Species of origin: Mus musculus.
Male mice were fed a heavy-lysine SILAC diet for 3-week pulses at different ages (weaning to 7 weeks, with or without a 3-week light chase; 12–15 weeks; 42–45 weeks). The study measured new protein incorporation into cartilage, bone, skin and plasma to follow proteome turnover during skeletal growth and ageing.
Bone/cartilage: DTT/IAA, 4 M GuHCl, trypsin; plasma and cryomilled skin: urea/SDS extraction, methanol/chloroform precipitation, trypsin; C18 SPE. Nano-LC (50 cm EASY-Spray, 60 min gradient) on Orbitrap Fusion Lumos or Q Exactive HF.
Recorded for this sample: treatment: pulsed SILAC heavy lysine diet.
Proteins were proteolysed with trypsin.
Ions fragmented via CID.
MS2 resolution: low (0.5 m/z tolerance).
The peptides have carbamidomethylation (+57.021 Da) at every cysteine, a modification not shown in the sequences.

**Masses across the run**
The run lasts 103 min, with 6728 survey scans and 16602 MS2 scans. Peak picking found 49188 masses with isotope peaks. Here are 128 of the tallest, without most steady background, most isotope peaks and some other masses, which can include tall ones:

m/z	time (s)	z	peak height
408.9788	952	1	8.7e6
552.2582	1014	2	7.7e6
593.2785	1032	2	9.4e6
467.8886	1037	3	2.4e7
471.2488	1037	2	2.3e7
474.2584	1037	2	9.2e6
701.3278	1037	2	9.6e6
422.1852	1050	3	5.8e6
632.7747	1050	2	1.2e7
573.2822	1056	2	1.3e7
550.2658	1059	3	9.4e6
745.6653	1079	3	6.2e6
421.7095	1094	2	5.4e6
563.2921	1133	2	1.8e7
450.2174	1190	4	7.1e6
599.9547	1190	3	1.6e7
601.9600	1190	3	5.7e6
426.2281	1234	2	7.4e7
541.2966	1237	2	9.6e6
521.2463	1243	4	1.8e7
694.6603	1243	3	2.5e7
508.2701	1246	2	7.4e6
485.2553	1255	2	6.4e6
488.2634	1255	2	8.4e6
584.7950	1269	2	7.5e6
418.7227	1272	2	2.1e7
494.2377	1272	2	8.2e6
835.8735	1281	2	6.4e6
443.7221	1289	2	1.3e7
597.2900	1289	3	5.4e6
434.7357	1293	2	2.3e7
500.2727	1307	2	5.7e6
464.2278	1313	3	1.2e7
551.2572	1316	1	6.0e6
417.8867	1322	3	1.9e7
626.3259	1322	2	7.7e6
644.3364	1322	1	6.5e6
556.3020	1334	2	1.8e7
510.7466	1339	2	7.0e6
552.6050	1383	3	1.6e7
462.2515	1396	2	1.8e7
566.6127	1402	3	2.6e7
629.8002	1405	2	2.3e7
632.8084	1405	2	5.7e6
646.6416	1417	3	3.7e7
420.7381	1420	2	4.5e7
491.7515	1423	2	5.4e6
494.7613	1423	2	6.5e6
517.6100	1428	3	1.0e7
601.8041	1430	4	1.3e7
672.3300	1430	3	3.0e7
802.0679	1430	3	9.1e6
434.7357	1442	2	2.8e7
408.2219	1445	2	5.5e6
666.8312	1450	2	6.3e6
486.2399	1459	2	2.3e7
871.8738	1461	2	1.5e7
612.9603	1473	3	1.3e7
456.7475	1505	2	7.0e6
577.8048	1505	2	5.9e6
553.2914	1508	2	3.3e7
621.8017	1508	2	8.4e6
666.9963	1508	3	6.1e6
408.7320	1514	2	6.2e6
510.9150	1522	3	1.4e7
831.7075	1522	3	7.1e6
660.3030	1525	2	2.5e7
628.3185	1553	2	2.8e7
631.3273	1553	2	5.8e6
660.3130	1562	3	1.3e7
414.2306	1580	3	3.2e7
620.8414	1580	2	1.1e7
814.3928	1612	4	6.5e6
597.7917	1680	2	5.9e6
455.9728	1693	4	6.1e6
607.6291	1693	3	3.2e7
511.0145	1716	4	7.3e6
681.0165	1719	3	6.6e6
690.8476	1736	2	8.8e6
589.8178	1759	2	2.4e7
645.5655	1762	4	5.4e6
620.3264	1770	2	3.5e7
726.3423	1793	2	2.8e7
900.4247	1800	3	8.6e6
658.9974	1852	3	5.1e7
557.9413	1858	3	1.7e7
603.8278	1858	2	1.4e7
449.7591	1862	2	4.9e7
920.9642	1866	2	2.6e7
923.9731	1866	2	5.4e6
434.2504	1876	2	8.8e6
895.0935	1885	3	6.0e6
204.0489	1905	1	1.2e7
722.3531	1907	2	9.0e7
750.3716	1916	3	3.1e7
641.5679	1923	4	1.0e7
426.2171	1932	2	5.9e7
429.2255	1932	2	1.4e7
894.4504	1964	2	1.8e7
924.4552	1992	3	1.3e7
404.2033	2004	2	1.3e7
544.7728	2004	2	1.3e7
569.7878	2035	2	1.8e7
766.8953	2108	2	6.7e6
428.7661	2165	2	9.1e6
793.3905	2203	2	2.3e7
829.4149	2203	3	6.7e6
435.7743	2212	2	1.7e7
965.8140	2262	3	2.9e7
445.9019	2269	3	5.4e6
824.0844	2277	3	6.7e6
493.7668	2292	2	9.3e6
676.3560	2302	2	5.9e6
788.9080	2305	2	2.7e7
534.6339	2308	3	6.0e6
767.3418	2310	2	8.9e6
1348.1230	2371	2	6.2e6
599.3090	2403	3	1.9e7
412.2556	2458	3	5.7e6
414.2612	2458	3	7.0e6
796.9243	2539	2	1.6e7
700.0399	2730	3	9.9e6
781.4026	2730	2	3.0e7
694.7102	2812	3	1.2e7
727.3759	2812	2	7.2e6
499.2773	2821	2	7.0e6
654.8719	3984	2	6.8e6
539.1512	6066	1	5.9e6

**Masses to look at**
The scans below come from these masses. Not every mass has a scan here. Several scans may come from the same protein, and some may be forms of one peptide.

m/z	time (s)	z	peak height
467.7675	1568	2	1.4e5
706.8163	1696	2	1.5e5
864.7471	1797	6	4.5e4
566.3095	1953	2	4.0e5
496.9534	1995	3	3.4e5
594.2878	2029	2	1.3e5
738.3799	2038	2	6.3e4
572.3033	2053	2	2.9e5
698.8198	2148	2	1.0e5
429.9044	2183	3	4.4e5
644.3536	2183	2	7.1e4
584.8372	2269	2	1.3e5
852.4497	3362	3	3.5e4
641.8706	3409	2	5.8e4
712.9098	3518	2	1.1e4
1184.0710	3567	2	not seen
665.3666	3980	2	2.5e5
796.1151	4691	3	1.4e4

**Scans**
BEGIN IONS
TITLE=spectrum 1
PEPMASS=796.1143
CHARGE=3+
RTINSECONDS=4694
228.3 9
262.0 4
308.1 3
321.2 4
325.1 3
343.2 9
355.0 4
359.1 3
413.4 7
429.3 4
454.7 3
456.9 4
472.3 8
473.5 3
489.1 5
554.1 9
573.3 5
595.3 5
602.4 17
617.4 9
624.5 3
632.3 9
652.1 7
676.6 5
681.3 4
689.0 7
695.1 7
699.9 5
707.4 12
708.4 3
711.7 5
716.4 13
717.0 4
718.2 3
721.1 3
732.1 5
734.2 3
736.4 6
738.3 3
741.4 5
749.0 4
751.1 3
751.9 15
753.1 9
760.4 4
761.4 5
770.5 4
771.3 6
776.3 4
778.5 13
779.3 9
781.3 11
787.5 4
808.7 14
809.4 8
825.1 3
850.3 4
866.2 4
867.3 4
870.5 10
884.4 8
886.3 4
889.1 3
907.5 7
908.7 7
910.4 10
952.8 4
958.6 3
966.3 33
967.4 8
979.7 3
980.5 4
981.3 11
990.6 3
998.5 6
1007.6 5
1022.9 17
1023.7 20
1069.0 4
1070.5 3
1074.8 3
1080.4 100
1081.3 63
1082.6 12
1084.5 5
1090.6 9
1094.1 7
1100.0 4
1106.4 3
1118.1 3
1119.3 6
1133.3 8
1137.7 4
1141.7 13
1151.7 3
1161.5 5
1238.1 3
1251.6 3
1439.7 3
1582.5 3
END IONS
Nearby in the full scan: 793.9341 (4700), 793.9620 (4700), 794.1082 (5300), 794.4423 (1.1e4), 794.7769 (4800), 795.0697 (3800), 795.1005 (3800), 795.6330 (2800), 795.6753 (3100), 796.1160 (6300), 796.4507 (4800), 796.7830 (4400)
Proposed peptide: NLDLDSIIAEVK(+6.02)AQYELIAQK(+6.02)
Conf.: 0.99
From: Keratin, type II cytoskeletal 79 (Krt79, Q8VED5) (or a close relative)
Interpreted peaks: b2 (228.3) | b3 (343.2) | b5-NH3 (554.1) | y10^2 (602.4) | y11^2 (652.1) | b13^2 (695.1) | y6 (707.4) | y6 M+1 (708.4) | y12^2 (716.4) | y13^2 (751.9) | b7 (771.3) | y14^2 (808.7) | y7 (870.5) | b8 (884.4) | y17^2 (966.3) | y8 (998.5) | y18^2 (1022.9) | y19^2 (1080.4) | b10 (1084.5)

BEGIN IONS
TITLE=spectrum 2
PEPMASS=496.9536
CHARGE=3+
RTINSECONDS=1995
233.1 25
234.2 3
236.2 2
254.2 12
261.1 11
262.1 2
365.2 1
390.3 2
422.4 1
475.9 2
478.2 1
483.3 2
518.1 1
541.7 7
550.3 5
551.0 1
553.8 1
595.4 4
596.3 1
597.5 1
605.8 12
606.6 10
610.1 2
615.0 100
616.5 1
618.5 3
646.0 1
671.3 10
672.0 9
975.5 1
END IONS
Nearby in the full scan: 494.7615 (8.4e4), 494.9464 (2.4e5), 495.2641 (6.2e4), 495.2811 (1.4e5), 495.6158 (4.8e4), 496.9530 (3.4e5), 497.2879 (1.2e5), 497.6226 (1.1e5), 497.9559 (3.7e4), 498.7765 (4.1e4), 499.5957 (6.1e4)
Proposed peptide: FLEQQNK(+6.02)VLETK(+6.02)
Conf.: 0.99
From: Keratin, type II cytoskeletal 79 (Krt79, Q8VED5) (or a close relative)
Interpreted peaks: a2 (233.1) | y2 (254.2) | b2 (261.1) | b3 (390.3) | y9^2 (550.3) | y5 (595.4) | y5 M+1 (596.3) | y10-H2O^2 (605.8) | y10^2 (615.0) | y11^2 (671.3)

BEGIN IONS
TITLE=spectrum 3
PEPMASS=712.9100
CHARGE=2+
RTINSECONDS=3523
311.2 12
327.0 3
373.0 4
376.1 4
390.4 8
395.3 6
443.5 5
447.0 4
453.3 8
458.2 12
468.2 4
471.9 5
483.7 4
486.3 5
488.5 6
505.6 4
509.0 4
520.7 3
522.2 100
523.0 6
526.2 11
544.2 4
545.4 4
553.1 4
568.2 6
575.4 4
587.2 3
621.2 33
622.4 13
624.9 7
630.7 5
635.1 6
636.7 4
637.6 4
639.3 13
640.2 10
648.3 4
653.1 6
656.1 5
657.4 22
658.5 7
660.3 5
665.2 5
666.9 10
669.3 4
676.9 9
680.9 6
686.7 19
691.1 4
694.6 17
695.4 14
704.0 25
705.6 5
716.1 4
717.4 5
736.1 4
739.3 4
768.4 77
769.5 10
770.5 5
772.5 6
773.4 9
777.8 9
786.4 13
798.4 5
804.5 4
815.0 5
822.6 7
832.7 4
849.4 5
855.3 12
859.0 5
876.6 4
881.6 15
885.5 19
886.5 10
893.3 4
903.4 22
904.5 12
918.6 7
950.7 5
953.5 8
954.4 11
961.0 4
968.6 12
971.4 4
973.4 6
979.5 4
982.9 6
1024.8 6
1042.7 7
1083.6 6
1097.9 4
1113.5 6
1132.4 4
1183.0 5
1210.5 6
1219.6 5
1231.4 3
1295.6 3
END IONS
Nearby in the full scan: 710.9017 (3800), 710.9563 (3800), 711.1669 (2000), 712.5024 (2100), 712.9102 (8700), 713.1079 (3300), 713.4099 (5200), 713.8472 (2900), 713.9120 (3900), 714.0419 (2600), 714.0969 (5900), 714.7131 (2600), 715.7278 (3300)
Proposed peptide: LTLDTIFVPNTGK(+6.02)
Conf.: 0.99
From: Non-selective voltage-gated ion channel VDAC3 (Vdac3, Q60931)
Interpreted peaks: y3 (311.2) | y5 (522.2) | y5 M+1 (523.0) | b5-H2O (526.2) | b5 (544.2) | y6 (621.2) | b6-H2O (639.3) | b6 (657.4) | b6 M+1 (658.5) | parent-H2O^2 (704.0) | y7 (768.4) | y7 M+1 (769.5) | b7-H2O (786.4) | b7 (804.5) | y8 (881.6) | b8-H2O (885.5) | b8-H2O M+1 (886.5) | b8 (903.4) | b8 M+1 (904.5)

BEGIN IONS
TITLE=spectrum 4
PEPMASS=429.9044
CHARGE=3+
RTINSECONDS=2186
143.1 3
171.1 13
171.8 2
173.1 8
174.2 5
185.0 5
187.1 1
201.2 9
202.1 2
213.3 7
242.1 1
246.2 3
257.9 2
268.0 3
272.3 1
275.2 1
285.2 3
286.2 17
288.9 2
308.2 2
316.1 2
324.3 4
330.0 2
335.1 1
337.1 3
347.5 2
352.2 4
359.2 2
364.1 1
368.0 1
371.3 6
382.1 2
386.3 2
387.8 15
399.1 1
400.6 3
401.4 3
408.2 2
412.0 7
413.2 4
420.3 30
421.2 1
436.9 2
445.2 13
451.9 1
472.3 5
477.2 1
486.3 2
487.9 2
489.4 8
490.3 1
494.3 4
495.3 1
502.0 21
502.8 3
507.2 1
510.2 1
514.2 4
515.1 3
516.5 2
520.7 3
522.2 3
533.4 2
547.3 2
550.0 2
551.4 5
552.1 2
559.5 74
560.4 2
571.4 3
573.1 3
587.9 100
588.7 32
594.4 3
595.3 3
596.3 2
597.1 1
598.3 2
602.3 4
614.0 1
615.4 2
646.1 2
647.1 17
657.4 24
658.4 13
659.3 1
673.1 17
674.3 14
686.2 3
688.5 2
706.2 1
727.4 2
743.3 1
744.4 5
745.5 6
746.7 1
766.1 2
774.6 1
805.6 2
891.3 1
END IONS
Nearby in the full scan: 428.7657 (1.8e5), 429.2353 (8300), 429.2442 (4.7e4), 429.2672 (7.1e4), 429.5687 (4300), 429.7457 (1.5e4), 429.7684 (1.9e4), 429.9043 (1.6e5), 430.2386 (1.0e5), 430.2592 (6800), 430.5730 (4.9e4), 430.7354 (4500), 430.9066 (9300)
Proposed peptide: LGDLDTALHQAK(+6.02)
Conf.: 0.99
From: Keratin, type II cytoskeletal 79 (Krt79, Q8VED5) (or a close relative)
Interpreted peaks: a2 (143.1) | b2 (171.1) | b3 (286.2) | b6^2 (308.2) | y3 (352.2) | y7^2 (387.8) | y8^2 (445.2) | y4-NH3 (472.3) | y4 (489.4) | y4 M+1 (490.3) | y9^2 (502.0) | b5 (514.2) | y10^2 (559.5) | y11^2 (587.9) | y5 (602.3) | b7 (686.2)

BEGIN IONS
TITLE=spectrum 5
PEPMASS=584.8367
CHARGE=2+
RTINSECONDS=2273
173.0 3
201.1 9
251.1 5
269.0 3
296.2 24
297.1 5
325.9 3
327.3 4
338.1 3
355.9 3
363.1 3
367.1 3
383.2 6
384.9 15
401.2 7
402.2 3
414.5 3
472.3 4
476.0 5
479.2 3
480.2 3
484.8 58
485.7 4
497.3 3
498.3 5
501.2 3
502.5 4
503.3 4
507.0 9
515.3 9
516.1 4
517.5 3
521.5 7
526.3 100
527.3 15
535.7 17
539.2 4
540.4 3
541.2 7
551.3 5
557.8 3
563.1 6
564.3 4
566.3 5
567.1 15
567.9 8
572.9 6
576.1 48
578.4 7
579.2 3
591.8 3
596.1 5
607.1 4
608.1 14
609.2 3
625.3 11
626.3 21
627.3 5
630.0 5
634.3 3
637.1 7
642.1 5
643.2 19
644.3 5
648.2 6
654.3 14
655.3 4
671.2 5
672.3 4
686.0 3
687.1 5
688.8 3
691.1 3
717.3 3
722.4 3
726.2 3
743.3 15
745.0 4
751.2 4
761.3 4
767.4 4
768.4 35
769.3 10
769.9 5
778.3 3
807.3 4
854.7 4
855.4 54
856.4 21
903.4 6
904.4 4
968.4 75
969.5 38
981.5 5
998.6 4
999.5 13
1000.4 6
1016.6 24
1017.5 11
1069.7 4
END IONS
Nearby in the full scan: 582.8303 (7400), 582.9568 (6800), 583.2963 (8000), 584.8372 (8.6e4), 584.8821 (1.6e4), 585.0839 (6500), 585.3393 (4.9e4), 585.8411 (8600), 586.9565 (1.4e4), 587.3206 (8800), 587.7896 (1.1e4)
Proposed peptide: VTLSNQPYIK(+6.02)
Conf.: 0.99
From: Thy-1 membrane glycoprotein (Thy1, P01831)
Interpreted peaks: a2 (173.0) | b2 (201.1) | b3-H2O (296.2) | b4-H2O (383.2) | y6^2 (384.9) | b4 (401.2) | y8^2 (484.8) | b5-H2O (497.3) | b5-NH3 (498.3) | b5 (515.3) | b5 M+1 (516.1) | y4 (526.3) | y4 M+1 (527.3) | parent-H2O^2 (576.1) | b6-H2O (625.3) | b6-NH3 (626.3) | b6-NH3 M+1 (627.3) | b6 (643.2) | b6 M+1 (644.3) | y5 (654.3) | y5 M+1 (655.3) | b7-H2O (722.4) | y6 (768.4) | y6 M+1 (769.3) | y7 (855.4) | y7 M+1 (856.4) | b8 (903.4) | b8 M+1 (904.4) | y8 (968.4) | y8 M+1 (969.5) | b9-NH3 (999.5) | b9-NH3 M+1 (1000.4) | b9 (1016.6) | b9 M+1 (1017.5)

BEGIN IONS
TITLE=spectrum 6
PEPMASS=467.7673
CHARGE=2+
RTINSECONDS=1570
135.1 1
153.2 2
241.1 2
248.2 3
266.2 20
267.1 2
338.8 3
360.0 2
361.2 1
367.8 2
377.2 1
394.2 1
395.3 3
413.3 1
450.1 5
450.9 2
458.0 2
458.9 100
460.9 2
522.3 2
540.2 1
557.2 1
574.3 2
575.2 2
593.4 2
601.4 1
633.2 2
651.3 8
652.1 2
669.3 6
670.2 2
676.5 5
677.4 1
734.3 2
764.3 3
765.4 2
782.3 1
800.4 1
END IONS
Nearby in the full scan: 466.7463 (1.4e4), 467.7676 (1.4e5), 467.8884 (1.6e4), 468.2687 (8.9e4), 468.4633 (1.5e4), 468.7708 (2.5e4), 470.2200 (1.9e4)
Proposed peptide: EEFK(+6.02)ELK(+6.02)
Conf.: 0.99
From: Prelamin-A/C (Lmna, P48678)
Interpreted peaks: y1 (153.2) | b2-H2O (241.1) | y2-H2O (248.2) | y2 (266.2) | y5^2 (338.8) | y3 (395.3) | parent-H2O^2 (458.9) | b4-H2O (522.3) | b5-H2O (651.3) | b5-H2O M+1 (652.1) | b5 (669.3) | b5 M+1 (670.2) | y5 (676.5) | y5 M+1 (677.4) | b6-H2O (764.3)

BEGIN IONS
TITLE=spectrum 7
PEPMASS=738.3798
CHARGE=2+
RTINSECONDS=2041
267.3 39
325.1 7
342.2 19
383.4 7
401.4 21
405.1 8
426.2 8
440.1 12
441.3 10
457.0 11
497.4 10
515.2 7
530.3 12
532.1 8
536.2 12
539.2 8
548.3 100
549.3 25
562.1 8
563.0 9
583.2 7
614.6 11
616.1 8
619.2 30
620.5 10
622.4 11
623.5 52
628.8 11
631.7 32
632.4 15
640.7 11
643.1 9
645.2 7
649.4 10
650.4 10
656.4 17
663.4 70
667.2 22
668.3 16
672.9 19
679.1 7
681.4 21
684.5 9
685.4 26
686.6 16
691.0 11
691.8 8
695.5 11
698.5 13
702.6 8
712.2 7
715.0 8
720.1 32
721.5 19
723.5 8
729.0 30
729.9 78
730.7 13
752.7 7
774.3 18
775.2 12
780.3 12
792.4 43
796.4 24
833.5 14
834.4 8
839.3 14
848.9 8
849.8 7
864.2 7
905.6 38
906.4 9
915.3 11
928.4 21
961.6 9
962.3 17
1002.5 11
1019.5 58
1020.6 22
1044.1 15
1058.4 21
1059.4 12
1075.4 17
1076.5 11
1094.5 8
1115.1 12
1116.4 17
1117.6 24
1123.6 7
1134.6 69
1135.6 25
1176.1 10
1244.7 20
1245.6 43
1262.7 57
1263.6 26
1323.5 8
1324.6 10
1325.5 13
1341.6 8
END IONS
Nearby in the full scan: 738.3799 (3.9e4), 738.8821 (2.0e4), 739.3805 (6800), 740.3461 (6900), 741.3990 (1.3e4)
Proposed peptide: NVQDNLEDFK(+6.02)NK(+6.02)
Conf.: 0.99
From: Keratin, type II cytoskeletal 79 (Krt79, Q8VED5) (or a close relative)
Interpreted peaks: y2 (267.3) | b3-NH3 (325.1) | b3 (342.2) | y3-H2O (383.4) | y3 (401.4) | b4-NH3 (440.1) | y4 (548.3) | y4 M+1 (549.3) | y10^2 (631.7) | a6 (656.4) | y5 (663.4) | y11^2 (681.4) | y6 (792.4) | b7-NH3 (796.4) | y7 (905.6) | y7 M+1 (906.4) | b8 (928.4) | y8 (1019.5) | y8 M+1 (1020.6) | b9 (1075.4) | b9 M+1 (1076.5) | y9-NH3 (1117.6) | y9 (1134.6) | y9 M+1 (1135.6) | y10 (1262.7) | y10 M+1 (1263.6)

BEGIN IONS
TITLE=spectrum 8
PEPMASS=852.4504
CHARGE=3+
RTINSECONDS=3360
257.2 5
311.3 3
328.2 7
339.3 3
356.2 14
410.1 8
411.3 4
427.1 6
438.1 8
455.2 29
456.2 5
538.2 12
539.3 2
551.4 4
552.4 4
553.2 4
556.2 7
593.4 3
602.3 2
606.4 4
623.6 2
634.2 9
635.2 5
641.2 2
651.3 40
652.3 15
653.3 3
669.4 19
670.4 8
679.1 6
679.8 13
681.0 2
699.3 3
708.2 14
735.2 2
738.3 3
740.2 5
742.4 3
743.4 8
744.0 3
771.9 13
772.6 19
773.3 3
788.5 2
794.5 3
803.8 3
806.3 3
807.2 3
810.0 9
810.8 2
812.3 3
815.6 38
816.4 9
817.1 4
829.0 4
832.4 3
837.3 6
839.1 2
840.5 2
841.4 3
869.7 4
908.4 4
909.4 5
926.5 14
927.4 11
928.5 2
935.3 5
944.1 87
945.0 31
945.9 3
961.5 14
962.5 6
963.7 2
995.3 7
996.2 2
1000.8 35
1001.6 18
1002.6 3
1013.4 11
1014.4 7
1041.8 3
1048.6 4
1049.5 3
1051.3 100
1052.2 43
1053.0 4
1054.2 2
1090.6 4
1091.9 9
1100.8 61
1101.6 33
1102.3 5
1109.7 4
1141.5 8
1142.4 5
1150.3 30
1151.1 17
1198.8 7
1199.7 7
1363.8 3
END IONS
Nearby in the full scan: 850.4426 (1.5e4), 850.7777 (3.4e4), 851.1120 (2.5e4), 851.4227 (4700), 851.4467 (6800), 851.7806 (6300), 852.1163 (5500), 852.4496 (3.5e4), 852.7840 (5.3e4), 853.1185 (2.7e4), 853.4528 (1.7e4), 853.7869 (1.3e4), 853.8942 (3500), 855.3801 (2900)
Proposed peptide: AGQVVTIWASGAGATHSPPTDLVWK(+6.02)
Conf.: 0.99
From: Prelamin-A/C (Lmna, P48678)
Interpreted peaks: b3 (257.2) | b4 (356.2) | y3 (438.1) | b5 (455.2) | b5 M+1 (456.2) | b6-H2O or y16-H2O^3 (538.2) | y4 (551.4) | b6 (556.2) | b7-H2O (651.3) | b7 (669.4) | b7 M+1 (670.4) | y12^2 (679.8) | y13^2 (708.2) | y14^2 (743.4) | y15^2 (771.9) | y23^3 (810.0) | y16^2 (815.6) | b9-H2O (908.4) | b9-NH3 (909.4) | b9 (926.5) | y18^2 (944.1) | y8 (961.5) | y8 M+1 (962.5) | y19^2 (1000.8) | b10 (1013.4) | b10 M+1 (1014.4) | y9 (1048.6) | y9 M+1 (1049.5) | y20^2 (1051.3) | y21^2 (1100.8) | y22^2 (1150.3)

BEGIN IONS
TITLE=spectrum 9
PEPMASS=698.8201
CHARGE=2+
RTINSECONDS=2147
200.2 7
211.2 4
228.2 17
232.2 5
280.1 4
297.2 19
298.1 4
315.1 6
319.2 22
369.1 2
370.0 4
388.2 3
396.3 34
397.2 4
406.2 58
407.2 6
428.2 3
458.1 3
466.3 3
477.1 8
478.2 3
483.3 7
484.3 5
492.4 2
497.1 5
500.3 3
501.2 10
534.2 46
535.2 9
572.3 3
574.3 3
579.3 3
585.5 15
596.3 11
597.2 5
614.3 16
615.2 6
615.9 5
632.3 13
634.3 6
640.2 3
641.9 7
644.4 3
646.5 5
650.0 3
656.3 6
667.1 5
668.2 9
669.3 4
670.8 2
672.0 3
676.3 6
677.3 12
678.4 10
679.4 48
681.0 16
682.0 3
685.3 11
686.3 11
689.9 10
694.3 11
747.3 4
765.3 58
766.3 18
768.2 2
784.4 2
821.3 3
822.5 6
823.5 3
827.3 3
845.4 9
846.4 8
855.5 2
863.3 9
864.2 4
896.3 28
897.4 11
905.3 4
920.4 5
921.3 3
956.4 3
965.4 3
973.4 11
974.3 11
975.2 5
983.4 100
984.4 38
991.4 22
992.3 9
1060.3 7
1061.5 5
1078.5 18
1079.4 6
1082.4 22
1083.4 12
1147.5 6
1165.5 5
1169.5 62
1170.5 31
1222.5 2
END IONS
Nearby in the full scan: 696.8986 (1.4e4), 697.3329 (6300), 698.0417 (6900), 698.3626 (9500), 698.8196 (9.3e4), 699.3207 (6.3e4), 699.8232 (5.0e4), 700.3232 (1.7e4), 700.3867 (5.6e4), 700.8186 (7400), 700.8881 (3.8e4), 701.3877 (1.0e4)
Proposed peptide: NISVSMACGASSGR
Conf.: 0.99
From: Keratin, type II cytoskeletal 79 (Krt79, Q8VED5) (or a close relative)
Interpreted peaks: a2 (200.2) | b2-NH3 (211.2) | b2 (228.2) | y2 (232.2) | b3-H2O (297.2) | b3 (315.1) | y3 (319.2) | y4-H2O (388.2) | b4-H2O (396.3) | y4 (406.2) | y4 M+1 (407.2) | b5-H2O (483.3) | b5 (501.2) | y6 (534.2) | y6 M+1 (535.2) | y12^2 (585.5) | b6-H2O (614.3) | b6 (632.3) | y7-H2O (676.3) | y7-NH3 (677.3) | b7-H2O (685.3) | b7-NH3 (686.3) | parent-H2O^2 (689.9) | y7 (694.3) | y8-H2O (747.3) | y8 (765.3) | y8 M+1 (766.3) | b8-H2O (845.4) | b8 (863.3) | b8 M+1 (864.2) | y9 (896.3) | y9 M+1 (897.4) | b9 (920.4) | b9 M+1 (921.3) | y10-H2O (965.4) | b10-H2O (973.4) | b10-NH3 (974.3) | b10-NH3 M+1 (975.2) | y10 (983.4) | y10 M+1 (984.4) | b10 (991.4) | b10 M+1 (992.3) | b11 (1078.5) | b11 M+1 (1079.4) | y11 (1082.4) | y11 M+1 (1083.4) | b12-H2O (1147.5) | b12 (1165.5) | y12 (1169.5) | y12 M+1 (1170.5) | b13 (1222.5)

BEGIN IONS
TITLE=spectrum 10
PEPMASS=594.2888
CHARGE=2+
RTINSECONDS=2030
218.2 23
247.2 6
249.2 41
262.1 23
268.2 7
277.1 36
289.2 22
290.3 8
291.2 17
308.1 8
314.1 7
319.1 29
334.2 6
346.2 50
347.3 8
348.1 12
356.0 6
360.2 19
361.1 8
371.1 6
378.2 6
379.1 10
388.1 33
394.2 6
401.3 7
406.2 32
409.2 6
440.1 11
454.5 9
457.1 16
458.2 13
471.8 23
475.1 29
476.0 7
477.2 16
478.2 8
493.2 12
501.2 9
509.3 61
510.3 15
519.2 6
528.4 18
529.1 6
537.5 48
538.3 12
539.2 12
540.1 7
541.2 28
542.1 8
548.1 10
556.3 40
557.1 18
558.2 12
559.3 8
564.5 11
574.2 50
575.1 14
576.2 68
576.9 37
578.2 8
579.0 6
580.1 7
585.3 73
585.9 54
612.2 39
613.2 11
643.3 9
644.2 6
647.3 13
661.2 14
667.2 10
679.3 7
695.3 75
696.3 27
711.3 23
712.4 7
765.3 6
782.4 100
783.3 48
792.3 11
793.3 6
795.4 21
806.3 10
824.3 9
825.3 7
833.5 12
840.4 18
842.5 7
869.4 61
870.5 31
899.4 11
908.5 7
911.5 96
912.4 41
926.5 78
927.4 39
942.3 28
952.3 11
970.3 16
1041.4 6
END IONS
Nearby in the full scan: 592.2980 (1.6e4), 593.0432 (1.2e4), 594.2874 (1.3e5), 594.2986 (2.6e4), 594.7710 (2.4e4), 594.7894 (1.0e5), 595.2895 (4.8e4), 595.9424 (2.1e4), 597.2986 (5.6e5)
Proposed peptide: GGFGSSVSYGAAK
Conf.: 0.99
From: Keratin, type II cytoskeletal 79 (Krt79, Q8VED5) (or a close relative)
Interpreted peaks: y2 (218.2) | b3 (262.1) | y3 (289.2) | a4 (291.2) | b4 (319.1) | y4 (346.2) | y7^2 (348.1) | a5 (378.2) | b5-H2O (388.1) | b5 (406.2) | b6-H2O (475.1) | b6-H2O M+1 (476.0) | b6 (493.2) | y5 (509.3) | y5 M+1 (510.3) | y11^2 (537.5) | parent-H2O^2 (585.3) | b8-H2O (661.2) | b8 (679.3) | y7 (695.3) | y7 M+1 (696.3) | y8-NH3 (765.3) | y8 (782.4) | y8 M+1 (783.3) | b9-H2O (824.3) | b9 (842.5) | y9 (869.4) | y9 M+1 (870.5) | b10 (899.4) | y10-H2O (908.5) | y10 (926.5) | y10 M+1 (927.4) | b11-H2O (952.3) | b11 (970.3) | b12 (1041.4)

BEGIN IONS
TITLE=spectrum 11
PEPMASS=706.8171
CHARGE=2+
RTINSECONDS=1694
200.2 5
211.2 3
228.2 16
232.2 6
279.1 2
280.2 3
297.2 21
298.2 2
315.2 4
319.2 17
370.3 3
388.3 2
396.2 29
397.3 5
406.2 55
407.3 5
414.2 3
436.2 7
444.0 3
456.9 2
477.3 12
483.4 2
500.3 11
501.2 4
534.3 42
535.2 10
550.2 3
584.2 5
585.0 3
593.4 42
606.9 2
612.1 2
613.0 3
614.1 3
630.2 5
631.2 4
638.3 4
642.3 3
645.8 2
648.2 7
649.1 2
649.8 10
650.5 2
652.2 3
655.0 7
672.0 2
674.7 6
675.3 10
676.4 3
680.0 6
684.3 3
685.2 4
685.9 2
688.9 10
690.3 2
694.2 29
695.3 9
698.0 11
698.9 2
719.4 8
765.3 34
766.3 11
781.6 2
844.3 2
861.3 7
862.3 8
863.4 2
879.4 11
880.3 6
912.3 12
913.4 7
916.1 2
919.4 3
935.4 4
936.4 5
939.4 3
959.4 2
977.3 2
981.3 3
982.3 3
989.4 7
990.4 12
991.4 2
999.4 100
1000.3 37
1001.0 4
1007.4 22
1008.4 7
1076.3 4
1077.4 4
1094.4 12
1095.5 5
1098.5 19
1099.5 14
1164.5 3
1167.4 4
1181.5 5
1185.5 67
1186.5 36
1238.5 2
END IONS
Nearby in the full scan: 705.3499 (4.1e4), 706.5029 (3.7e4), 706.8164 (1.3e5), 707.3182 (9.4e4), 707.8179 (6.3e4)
Against scan 9, the neutral mass is about 15.99 Da heavier. The peaks in common include scan 9's b2, b3, y2, y3, y4, y6, y7 and y8. Moved by the same mass: scan 9's b6 to 648.2, b8 to 879.4, b9 to 936.4, b10 to 1007.4, b11 to 1094.4.
Proposed peptide: NISVSM(+15.99)ACGASSGR
Conf.: 0.99
From: Keratin, type II cytoskeletal 79 (Krt79, Q8VED5) (or a close relative)
Interpreted peaks: a2 (200.2) | b2-NH3 (211.2) | b2 (228.2) | y2 (232.2) | b3-H2O (297.2) | b3 (315.2) | y3 (319.2) | b4-H2O (396.2) | y4 (406.2) | y4 M+1 (407.3) | b4 (414.2) | y5 (477.3) | y10^2 (500.3) | y6 (534.3) | y6 M+1 (535.2) | y12^2 (593.4) | b6-H2O (630.2) | b6 (648.2) | b6 M+1 (649.1) | y13^2 (649.8) | y7 (694.2) | y7 M+1 (695.3) | parent-H2O^2 (698.0) | b7 (719.4) | y8 (765.3) | y8 M+1 (766.3) | b8-H2O (861.3) | b8-NH3 (862.3) | b8-NH3 M+1 (863.4) | b8 (879.4) | b8 M+1 (880.3) | y9 (912.3) | y9 M+1 (913.4) | b9-NH3 (919.4) | b9 (936.4) | y10-H2O (981.3) | b10-H2O (989.4) | b10-NH3 (990.4) | b10-NH3 M+1 (991.4) | y10 (999.4) | y10 M+1 (1000.3) | b10 (1007.4) | b10 M+1 (1008.4) | b11-NH3 (1077.4) | b11 (1094.4) | b11 M+1 (1095.5) | y11 (1098.5) | y11 M+1 (1099.5) | b12-NH3 (1164.5) | y12-H2O (1167.4) | b12 (1181.5) | y12 (1185.5) | y12 M+1 (1186.5) | b13 (1238.5)

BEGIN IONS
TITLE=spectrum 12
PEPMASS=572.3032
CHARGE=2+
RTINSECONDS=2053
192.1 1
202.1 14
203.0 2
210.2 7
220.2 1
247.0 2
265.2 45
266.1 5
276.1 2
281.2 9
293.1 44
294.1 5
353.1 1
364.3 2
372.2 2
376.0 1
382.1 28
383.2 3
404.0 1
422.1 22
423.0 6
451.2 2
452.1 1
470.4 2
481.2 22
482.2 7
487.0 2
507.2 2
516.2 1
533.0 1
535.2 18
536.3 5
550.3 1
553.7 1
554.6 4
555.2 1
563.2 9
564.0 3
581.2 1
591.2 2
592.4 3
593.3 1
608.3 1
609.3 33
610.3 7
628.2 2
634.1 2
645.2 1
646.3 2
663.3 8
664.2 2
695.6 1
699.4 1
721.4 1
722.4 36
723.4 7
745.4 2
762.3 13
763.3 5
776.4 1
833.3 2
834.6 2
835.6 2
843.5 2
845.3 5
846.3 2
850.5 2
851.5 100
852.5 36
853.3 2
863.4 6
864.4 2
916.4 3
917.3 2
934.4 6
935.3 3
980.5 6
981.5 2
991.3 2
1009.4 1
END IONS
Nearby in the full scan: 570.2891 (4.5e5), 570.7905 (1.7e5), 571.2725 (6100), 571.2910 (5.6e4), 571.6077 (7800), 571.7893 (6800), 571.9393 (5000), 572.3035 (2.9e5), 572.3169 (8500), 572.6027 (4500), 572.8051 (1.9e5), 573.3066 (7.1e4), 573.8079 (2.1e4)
Proposed peptide: YEELQVTAGK(+6.02)
Conf.: 0.99
From: Keratin, type II cytoskeletal 79 (Krt79, Q8VED5) (or a close relative)
Interpreted peaks: y2 (210.2) | a2 (265.2) | b2-NH3 (276.1) | y3 (281.2) | b2 (293.1) | y4 (382.1) | y4 M+1 (383.2) | b3 (422.1) | b3 M+1 (423.0) | y5 (481.2) | y5 M+1 (482.2) | a4 (507.2) | b4 (535.2) | b4 M+1 (536.3) | parent-H2O^2 (563.2) | y6-NH3 (592.4) | y6-NH3 M+1 (593.3) | y6 (609.3) | y6 M+1 (610.3) | b5 (663.3) | b5 M+1 (664.2) | y7 (722.4) | y7 M+1 (723.4) | b6 (762.3) | b6 M+1 (763.3) | b7-H2O (845.3) | y8 (851.5) | y8 M+1 (852.5) | b7 (863.4) | b7 M+1 (864.4) | b8-H2O (916.4) | b8 (934.4) | b8 M+1 (935.3) | y9 (980.5) | y9 M+1 (981.5)

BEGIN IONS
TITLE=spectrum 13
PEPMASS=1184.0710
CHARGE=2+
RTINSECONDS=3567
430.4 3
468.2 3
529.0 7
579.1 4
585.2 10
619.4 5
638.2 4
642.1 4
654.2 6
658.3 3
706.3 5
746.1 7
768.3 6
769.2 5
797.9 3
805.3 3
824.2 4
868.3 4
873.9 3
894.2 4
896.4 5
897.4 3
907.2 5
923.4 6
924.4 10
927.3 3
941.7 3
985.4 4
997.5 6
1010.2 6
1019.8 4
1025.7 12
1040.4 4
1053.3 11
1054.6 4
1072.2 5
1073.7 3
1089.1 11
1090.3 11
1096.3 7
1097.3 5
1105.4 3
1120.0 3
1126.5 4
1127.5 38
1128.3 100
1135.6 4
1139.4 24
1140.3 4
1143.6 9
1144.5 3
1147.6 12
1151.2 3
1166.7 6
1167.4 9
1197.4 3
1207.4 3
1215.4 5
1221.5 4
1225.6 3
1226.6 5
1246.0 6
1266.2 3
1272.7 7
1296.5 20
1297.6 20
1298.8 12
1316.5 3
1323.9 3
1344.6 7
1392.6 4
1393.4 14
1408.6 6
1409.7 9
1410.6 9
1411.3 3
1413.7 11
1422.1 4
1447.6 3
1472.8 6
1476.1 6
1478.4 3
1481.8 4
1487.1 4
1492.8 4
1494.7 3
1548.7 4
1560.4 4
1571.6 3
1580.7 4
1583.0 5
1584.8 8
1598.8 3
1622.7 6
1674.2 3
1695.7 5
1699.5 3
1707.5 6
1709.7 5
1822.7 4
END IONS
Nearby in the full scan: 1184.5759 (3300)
Proposed peptide: QCQQLQTAIAEAEQNGEMALK(+6.02)
Conf.: 0.90
From: Keratin, type II cytoskeletal 79 (Krt79, Q8VED5) (or a close relative)
Interpreted peaks: y4 (468.2) | y6 (654.2) | b5 (658.3) | y8 (896.4) | y8 M+1 (897.4) | y9 (1025.7) | b9-H2O (1053.3) | y10 (1096.3) | y10 M+1 (1097.3) | y11-H2O (1207.4) | y11 (1225.6) | y12 (1296.5) | y12 M+1 (1297.6) | y13-NH3 (1392.6) | y13 (1409.7) | y13 M+1 (1410.6) | b15-H2O (1695.7) | y16 (1709.7) | y17 (1822.7)

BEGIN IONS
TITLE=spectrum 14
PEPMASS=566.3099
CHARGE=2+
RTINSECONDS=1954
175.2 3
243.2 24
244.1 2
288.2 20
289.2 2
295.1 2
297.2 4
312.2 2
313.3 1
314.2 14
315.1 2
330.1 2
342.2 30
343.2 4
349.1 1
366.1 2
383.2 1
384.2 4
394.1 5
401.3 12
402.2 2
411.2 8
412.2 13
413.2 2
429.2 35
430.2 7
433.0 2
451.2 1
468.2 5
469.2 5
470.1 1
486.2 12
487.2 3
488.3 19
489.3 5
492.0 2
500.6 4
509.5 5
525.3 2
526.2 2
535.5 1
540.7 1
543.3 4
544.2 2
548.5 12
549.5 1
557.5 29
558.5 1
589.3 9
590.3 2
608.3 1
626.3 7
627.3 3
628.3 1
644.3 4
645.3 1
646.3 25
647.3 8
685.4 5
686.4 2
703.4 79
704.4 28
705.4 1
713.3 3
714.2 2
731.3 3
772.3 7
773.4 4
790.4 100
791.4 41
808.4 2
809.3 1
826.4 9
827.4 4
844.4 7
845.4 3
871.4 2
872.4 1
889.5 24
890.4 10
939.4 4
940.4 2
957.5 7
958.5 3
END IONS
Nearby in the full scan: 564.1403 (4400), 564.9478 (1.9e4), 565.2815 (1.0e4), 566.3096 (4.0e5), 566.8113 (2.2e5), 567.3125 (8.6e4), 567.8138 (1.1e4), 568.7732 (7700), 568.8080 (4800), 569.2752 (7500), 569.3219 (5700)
Proposed peptide: GGQVSGGTSILR
Conf.: 0.99
From: Keratin, type II cytoskeletal 79 (Krt79, Q8VED5) (or a close relative)
Interpreted peaks: y1 (175.2) | b3 (243.2) | y2 (288.2) | a4 (314.2) | b4 (342.2) | y3-NH3 (384.2) | y3 (401.3) | y3 M+1 (402.2) | b5-H2O (411.2) | b5-NH3 (412.2) | b5-NH3 M+1 (413.2) | b5 (429.2) | b5 M+1 (430.2) | b6-H2O (468.2) | b6 (486.2) | b6 M+1 (487.2) | y4 (488.3) | y4 M+1 (489.3) | b7-H2O (525.3) | b7 (543.3) | b7 M+1 (544.2) | parent-H2O^2 (557.5) | y5 (589.3) | y5 M+1 (590.3) | b8-H2O (626.3) | b8 (644.3) | b8 M+1 (645.3) | y6 (646.3) | y6 M+1 (647.3) | y7-H2O (685.4) | y7 (703.4) | y7 M+1 (704.4) | b9-H2O (713.3) | b9 (731.3) | y8-H2O (772.3) | y8 (790.4) | y8 M+1 (791.4) | b10-H2O (826.4) | b10 (844.4) | b10 M+1 (845.4) | y9 (889.5) | y9 M+1 (890.4) | b11-H2O (939.4) | b11 (957.5) | b11 M+1 (958.5)

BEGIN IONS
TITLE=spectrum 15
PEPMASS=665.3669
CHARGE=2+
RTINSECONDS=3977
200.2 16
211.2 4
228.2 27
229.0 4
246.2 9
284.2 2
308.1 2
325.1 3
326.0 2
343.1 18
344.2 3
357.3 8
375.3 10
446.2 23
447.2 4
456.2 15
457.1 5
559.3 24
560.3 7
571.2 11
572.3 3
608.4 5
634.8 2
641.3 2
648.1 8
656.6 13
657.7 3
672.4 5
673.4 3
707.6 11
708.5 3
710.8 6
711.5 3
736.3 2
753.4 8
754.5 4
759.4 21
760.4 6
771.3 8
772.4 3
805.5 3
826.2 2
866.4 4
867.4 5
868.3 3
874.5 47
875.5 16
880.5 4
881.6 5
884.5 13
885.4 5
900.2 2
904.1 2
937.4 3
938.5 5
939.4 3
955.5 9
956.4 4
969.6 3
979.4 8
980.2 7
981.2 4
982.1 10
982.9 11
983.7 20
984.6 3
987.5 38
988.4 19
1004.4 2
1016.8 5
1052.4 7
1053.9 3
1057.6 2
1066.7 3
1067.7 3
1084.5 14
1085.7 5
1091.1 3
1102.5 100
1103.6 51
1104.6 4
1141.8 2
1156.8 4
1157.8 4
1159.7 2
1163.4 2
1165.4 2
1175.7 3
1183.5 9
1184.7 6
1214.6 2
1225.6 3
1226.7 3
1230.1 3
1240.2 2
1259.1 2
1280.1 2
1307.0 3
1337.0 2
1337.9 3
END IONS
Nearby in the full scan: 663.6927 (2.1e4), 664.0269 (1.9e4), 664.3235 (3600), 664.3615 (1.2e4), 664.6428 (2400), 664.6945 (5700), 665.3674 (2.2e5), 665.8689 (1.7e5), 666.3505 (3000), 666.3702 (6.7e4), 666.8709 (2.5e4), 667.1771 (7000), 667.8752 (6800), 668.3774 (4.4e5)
Compared with scan 1, this peptide measures about 1056.60 Da lighter. The peaks in common include scan 1's b3, b7, b8 and b10.
Proposed peptide: NLDLDSIIAEVK
Conf.: 0.99
From: Keratin, type II cytoskeletal 79 (Krt79, Q8VED5) (or a close relative)
Interpreted peaks: a2 (200.2) | b2-NH3 (211.2) | b2 or y2-H2O (228.2) | y2 (246.2) | b3-H2O (325.1) | b3 (343.1) | y3-H2O (357.3) | y3 (375.3) | y4 (446.2) | y4 M+1 (447.2) | b4 (456.2) | b4 M+1 (457.1) | y5 (559.3) | y5 M+1 (560.3) | b5 (571.2) | b5 M+1 (572.3) | b6-NH3 (641.3) | parent-H2O^2 (656.6) | y6 (672.4) | b7-H2O (753.4) | b7-H2O M+1 (754.5) | y7 (759.4) | y7 M+1 (760.4) | b7 (771.3) | b7 M+1 (772.4) | b8-H2O (866.4) | b8-NH3 (867.4) | b8-NH3 M+1 (868.3) | y8 (874.5) | y8 M+1 (875.5) | b8 (884.5) | b8 M+1 (885.4) | b9-H2O (937.4) | b9-NH3 (938.5) | b9-NH3 M+1 (939.4) | b9 (955.5) | b9 M+1 (956.4) | y9-H2O (969.6) | y9 (987.5) | y9 M+1 (988.4) | b10 (1084.5) | b10 M+1 (1085.7) | y10 (1102.5) | y10 M+1 (1103.6) | b11 (1183.5)

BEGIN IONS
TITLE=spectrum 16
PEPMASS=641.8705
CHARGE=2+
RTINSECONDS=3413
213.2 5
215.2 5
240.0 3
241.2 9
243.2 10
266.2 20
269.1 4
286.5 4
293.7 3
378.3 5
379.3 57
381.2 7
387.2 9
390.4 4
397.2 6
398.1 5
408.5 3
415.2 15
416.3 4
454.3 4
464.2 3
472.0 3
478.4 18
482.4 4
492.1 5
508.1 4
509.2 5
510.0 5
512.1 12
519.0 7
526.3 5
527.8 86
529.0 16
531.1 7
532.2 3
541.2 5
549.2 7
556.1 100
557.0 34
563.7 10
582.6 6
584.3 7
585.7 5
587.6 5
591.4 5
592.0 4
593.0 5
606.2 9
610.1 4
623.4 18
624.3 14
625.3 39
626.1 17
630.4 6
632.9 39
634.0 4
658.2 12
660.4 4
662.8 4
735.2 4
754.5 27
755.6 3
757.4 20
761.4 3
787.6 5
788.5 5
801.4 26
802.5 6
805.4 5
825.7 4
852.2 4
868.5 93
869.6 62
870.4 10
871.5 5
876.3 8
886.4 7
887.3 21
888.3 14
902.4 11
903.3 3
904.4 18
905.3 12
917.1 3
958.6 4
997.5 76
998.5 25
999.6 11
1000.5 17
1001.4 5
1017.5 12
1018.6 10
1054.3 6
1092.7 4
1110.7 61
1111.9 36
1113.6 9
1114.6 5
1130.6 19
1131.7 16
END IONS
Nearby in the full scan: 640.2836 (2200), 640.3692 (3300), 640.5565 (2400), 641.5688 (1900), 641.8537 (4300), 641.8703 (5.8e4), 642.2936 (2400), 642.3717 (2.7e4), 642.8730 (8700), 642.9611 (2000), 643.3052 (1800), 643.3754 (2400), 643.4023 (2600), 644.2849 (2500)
Proposed peptide: TALENEFVLLK(+6.02)
Conf.: 0.99
From: Keratin, type II cytoskeletal 79 (Krt79, Q8VED5) (or a close relative)
Interpreted peaks: y2 (266.2) | y3 (379.3) | a4 (387.2) | b4-H2O (397.2) | b4 (415.2) | b4 M+1 (416.3) | y4 (478.4) | b5-NH3 (512.1) | y9^2 (556.1) | y5 (625.3) | y5 M+1 (626.1) | parent-H2O^2 (632.9) | b6 (658.2) | y6 (754.5) | y6 M+1 (755.6) | b7 (805.4) | y7 (868.5) | y7 M+1 (869.6) | b8-H2O (886.4) | b8-NH3 (887.3) | b8-NH3 M+1 (888.3) | b8 (904.4) | b8 M+1 (905.3) | y8 (997.5) | y8 M+1 (998.5) | b9-NH3 (1000.5) | b9-NH3 M+1 (1001.4) | b9 (1017.5) | y9-H2O (1092.7) | y9 (1110.7) | y9 M+1 (1111.9) | b10-NH3 (1113.6) | b10-NH3 M+1 (1114.6) | b10 (1130.6) | b10 M+1 (1131.7)

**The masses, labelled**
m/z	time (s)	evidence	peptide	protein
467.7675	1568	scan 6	EEFK(+6.02)ELK(+6.02)	Lmna
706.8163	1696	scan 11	NISVSM(+15.99)ACGASSGR	Krt79 (or a close relative)
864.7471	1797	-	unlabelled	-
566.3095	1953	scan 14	GGQVSGGTSILR	Krt79 (or a close relative)
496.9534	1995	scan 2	FLEQQNK(+6.02)VLETK(+6.02)	Krt79 (or a close relative)
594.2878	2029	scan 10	GGFGSSVSYGAAK	Krt79 (or a close relative)
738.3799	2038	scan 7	NVQDNLEDFK(+6.02)NK(+6.02)	Krt79 (or a close relative)
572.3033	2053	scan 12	YEELQVTAGK(+6.02)	Krt79 (or a close relative)
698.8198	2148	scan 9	NISVSMACGASSGR	Krt79 (or a close relative)
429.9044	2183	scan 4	LGDLDTALHQAK(+6.02)	Krt79 (or a close relative)
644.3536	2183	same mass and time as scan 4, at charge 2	LGDLDTALHQAK(+6.02)	Krt79 (or a close relative)
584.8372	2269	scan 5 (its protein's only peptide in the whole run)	VTLSNQPYIK(+6.02)	Thy1 (rests on one peptide)
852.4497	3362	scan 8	AGQVVTIWASGAGATHSPPTDLVWK(+6.02)	Lmna
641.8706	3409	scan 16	TALENEFVLLK(+6.02)	Krt79 (or a close relative)
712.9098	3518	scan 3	LTLDTIFVPNTGK(+6.02)	Vdac3
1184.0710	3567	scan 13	QCQQLQTAIAEAEQNGEMALK(+6.02)	Krt79 (or a close relative)
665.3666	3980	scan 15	NLDLDSIIAEVK	Krt79 (or a close relative)
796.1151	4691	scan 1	NLDLDSIIAEVK(+6.02)AQYELIAQK(+6.02)	Krt79 (or a close relative)

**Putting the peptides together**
- Scans 1, 2, 4, 7, 9, 10, 11, 12, 13, 14, 15 and 16: 11 peptides of Keratin, type II cytoskeletal 79 (Krt79, Q8VED5). These scans cover residues 69-82, 159-170, 218-229, 238-248, 304-324, 337-346, 378-398, 404-415 and 495-519 of its 531 residues. 1 of the peptides could also come from a close relative.
- Scans 6 and 8: 2 peptides of Prelamin-A/C (Lmna, P48678). These scans cover residues 111-117 and 491-515 of its 665 residues.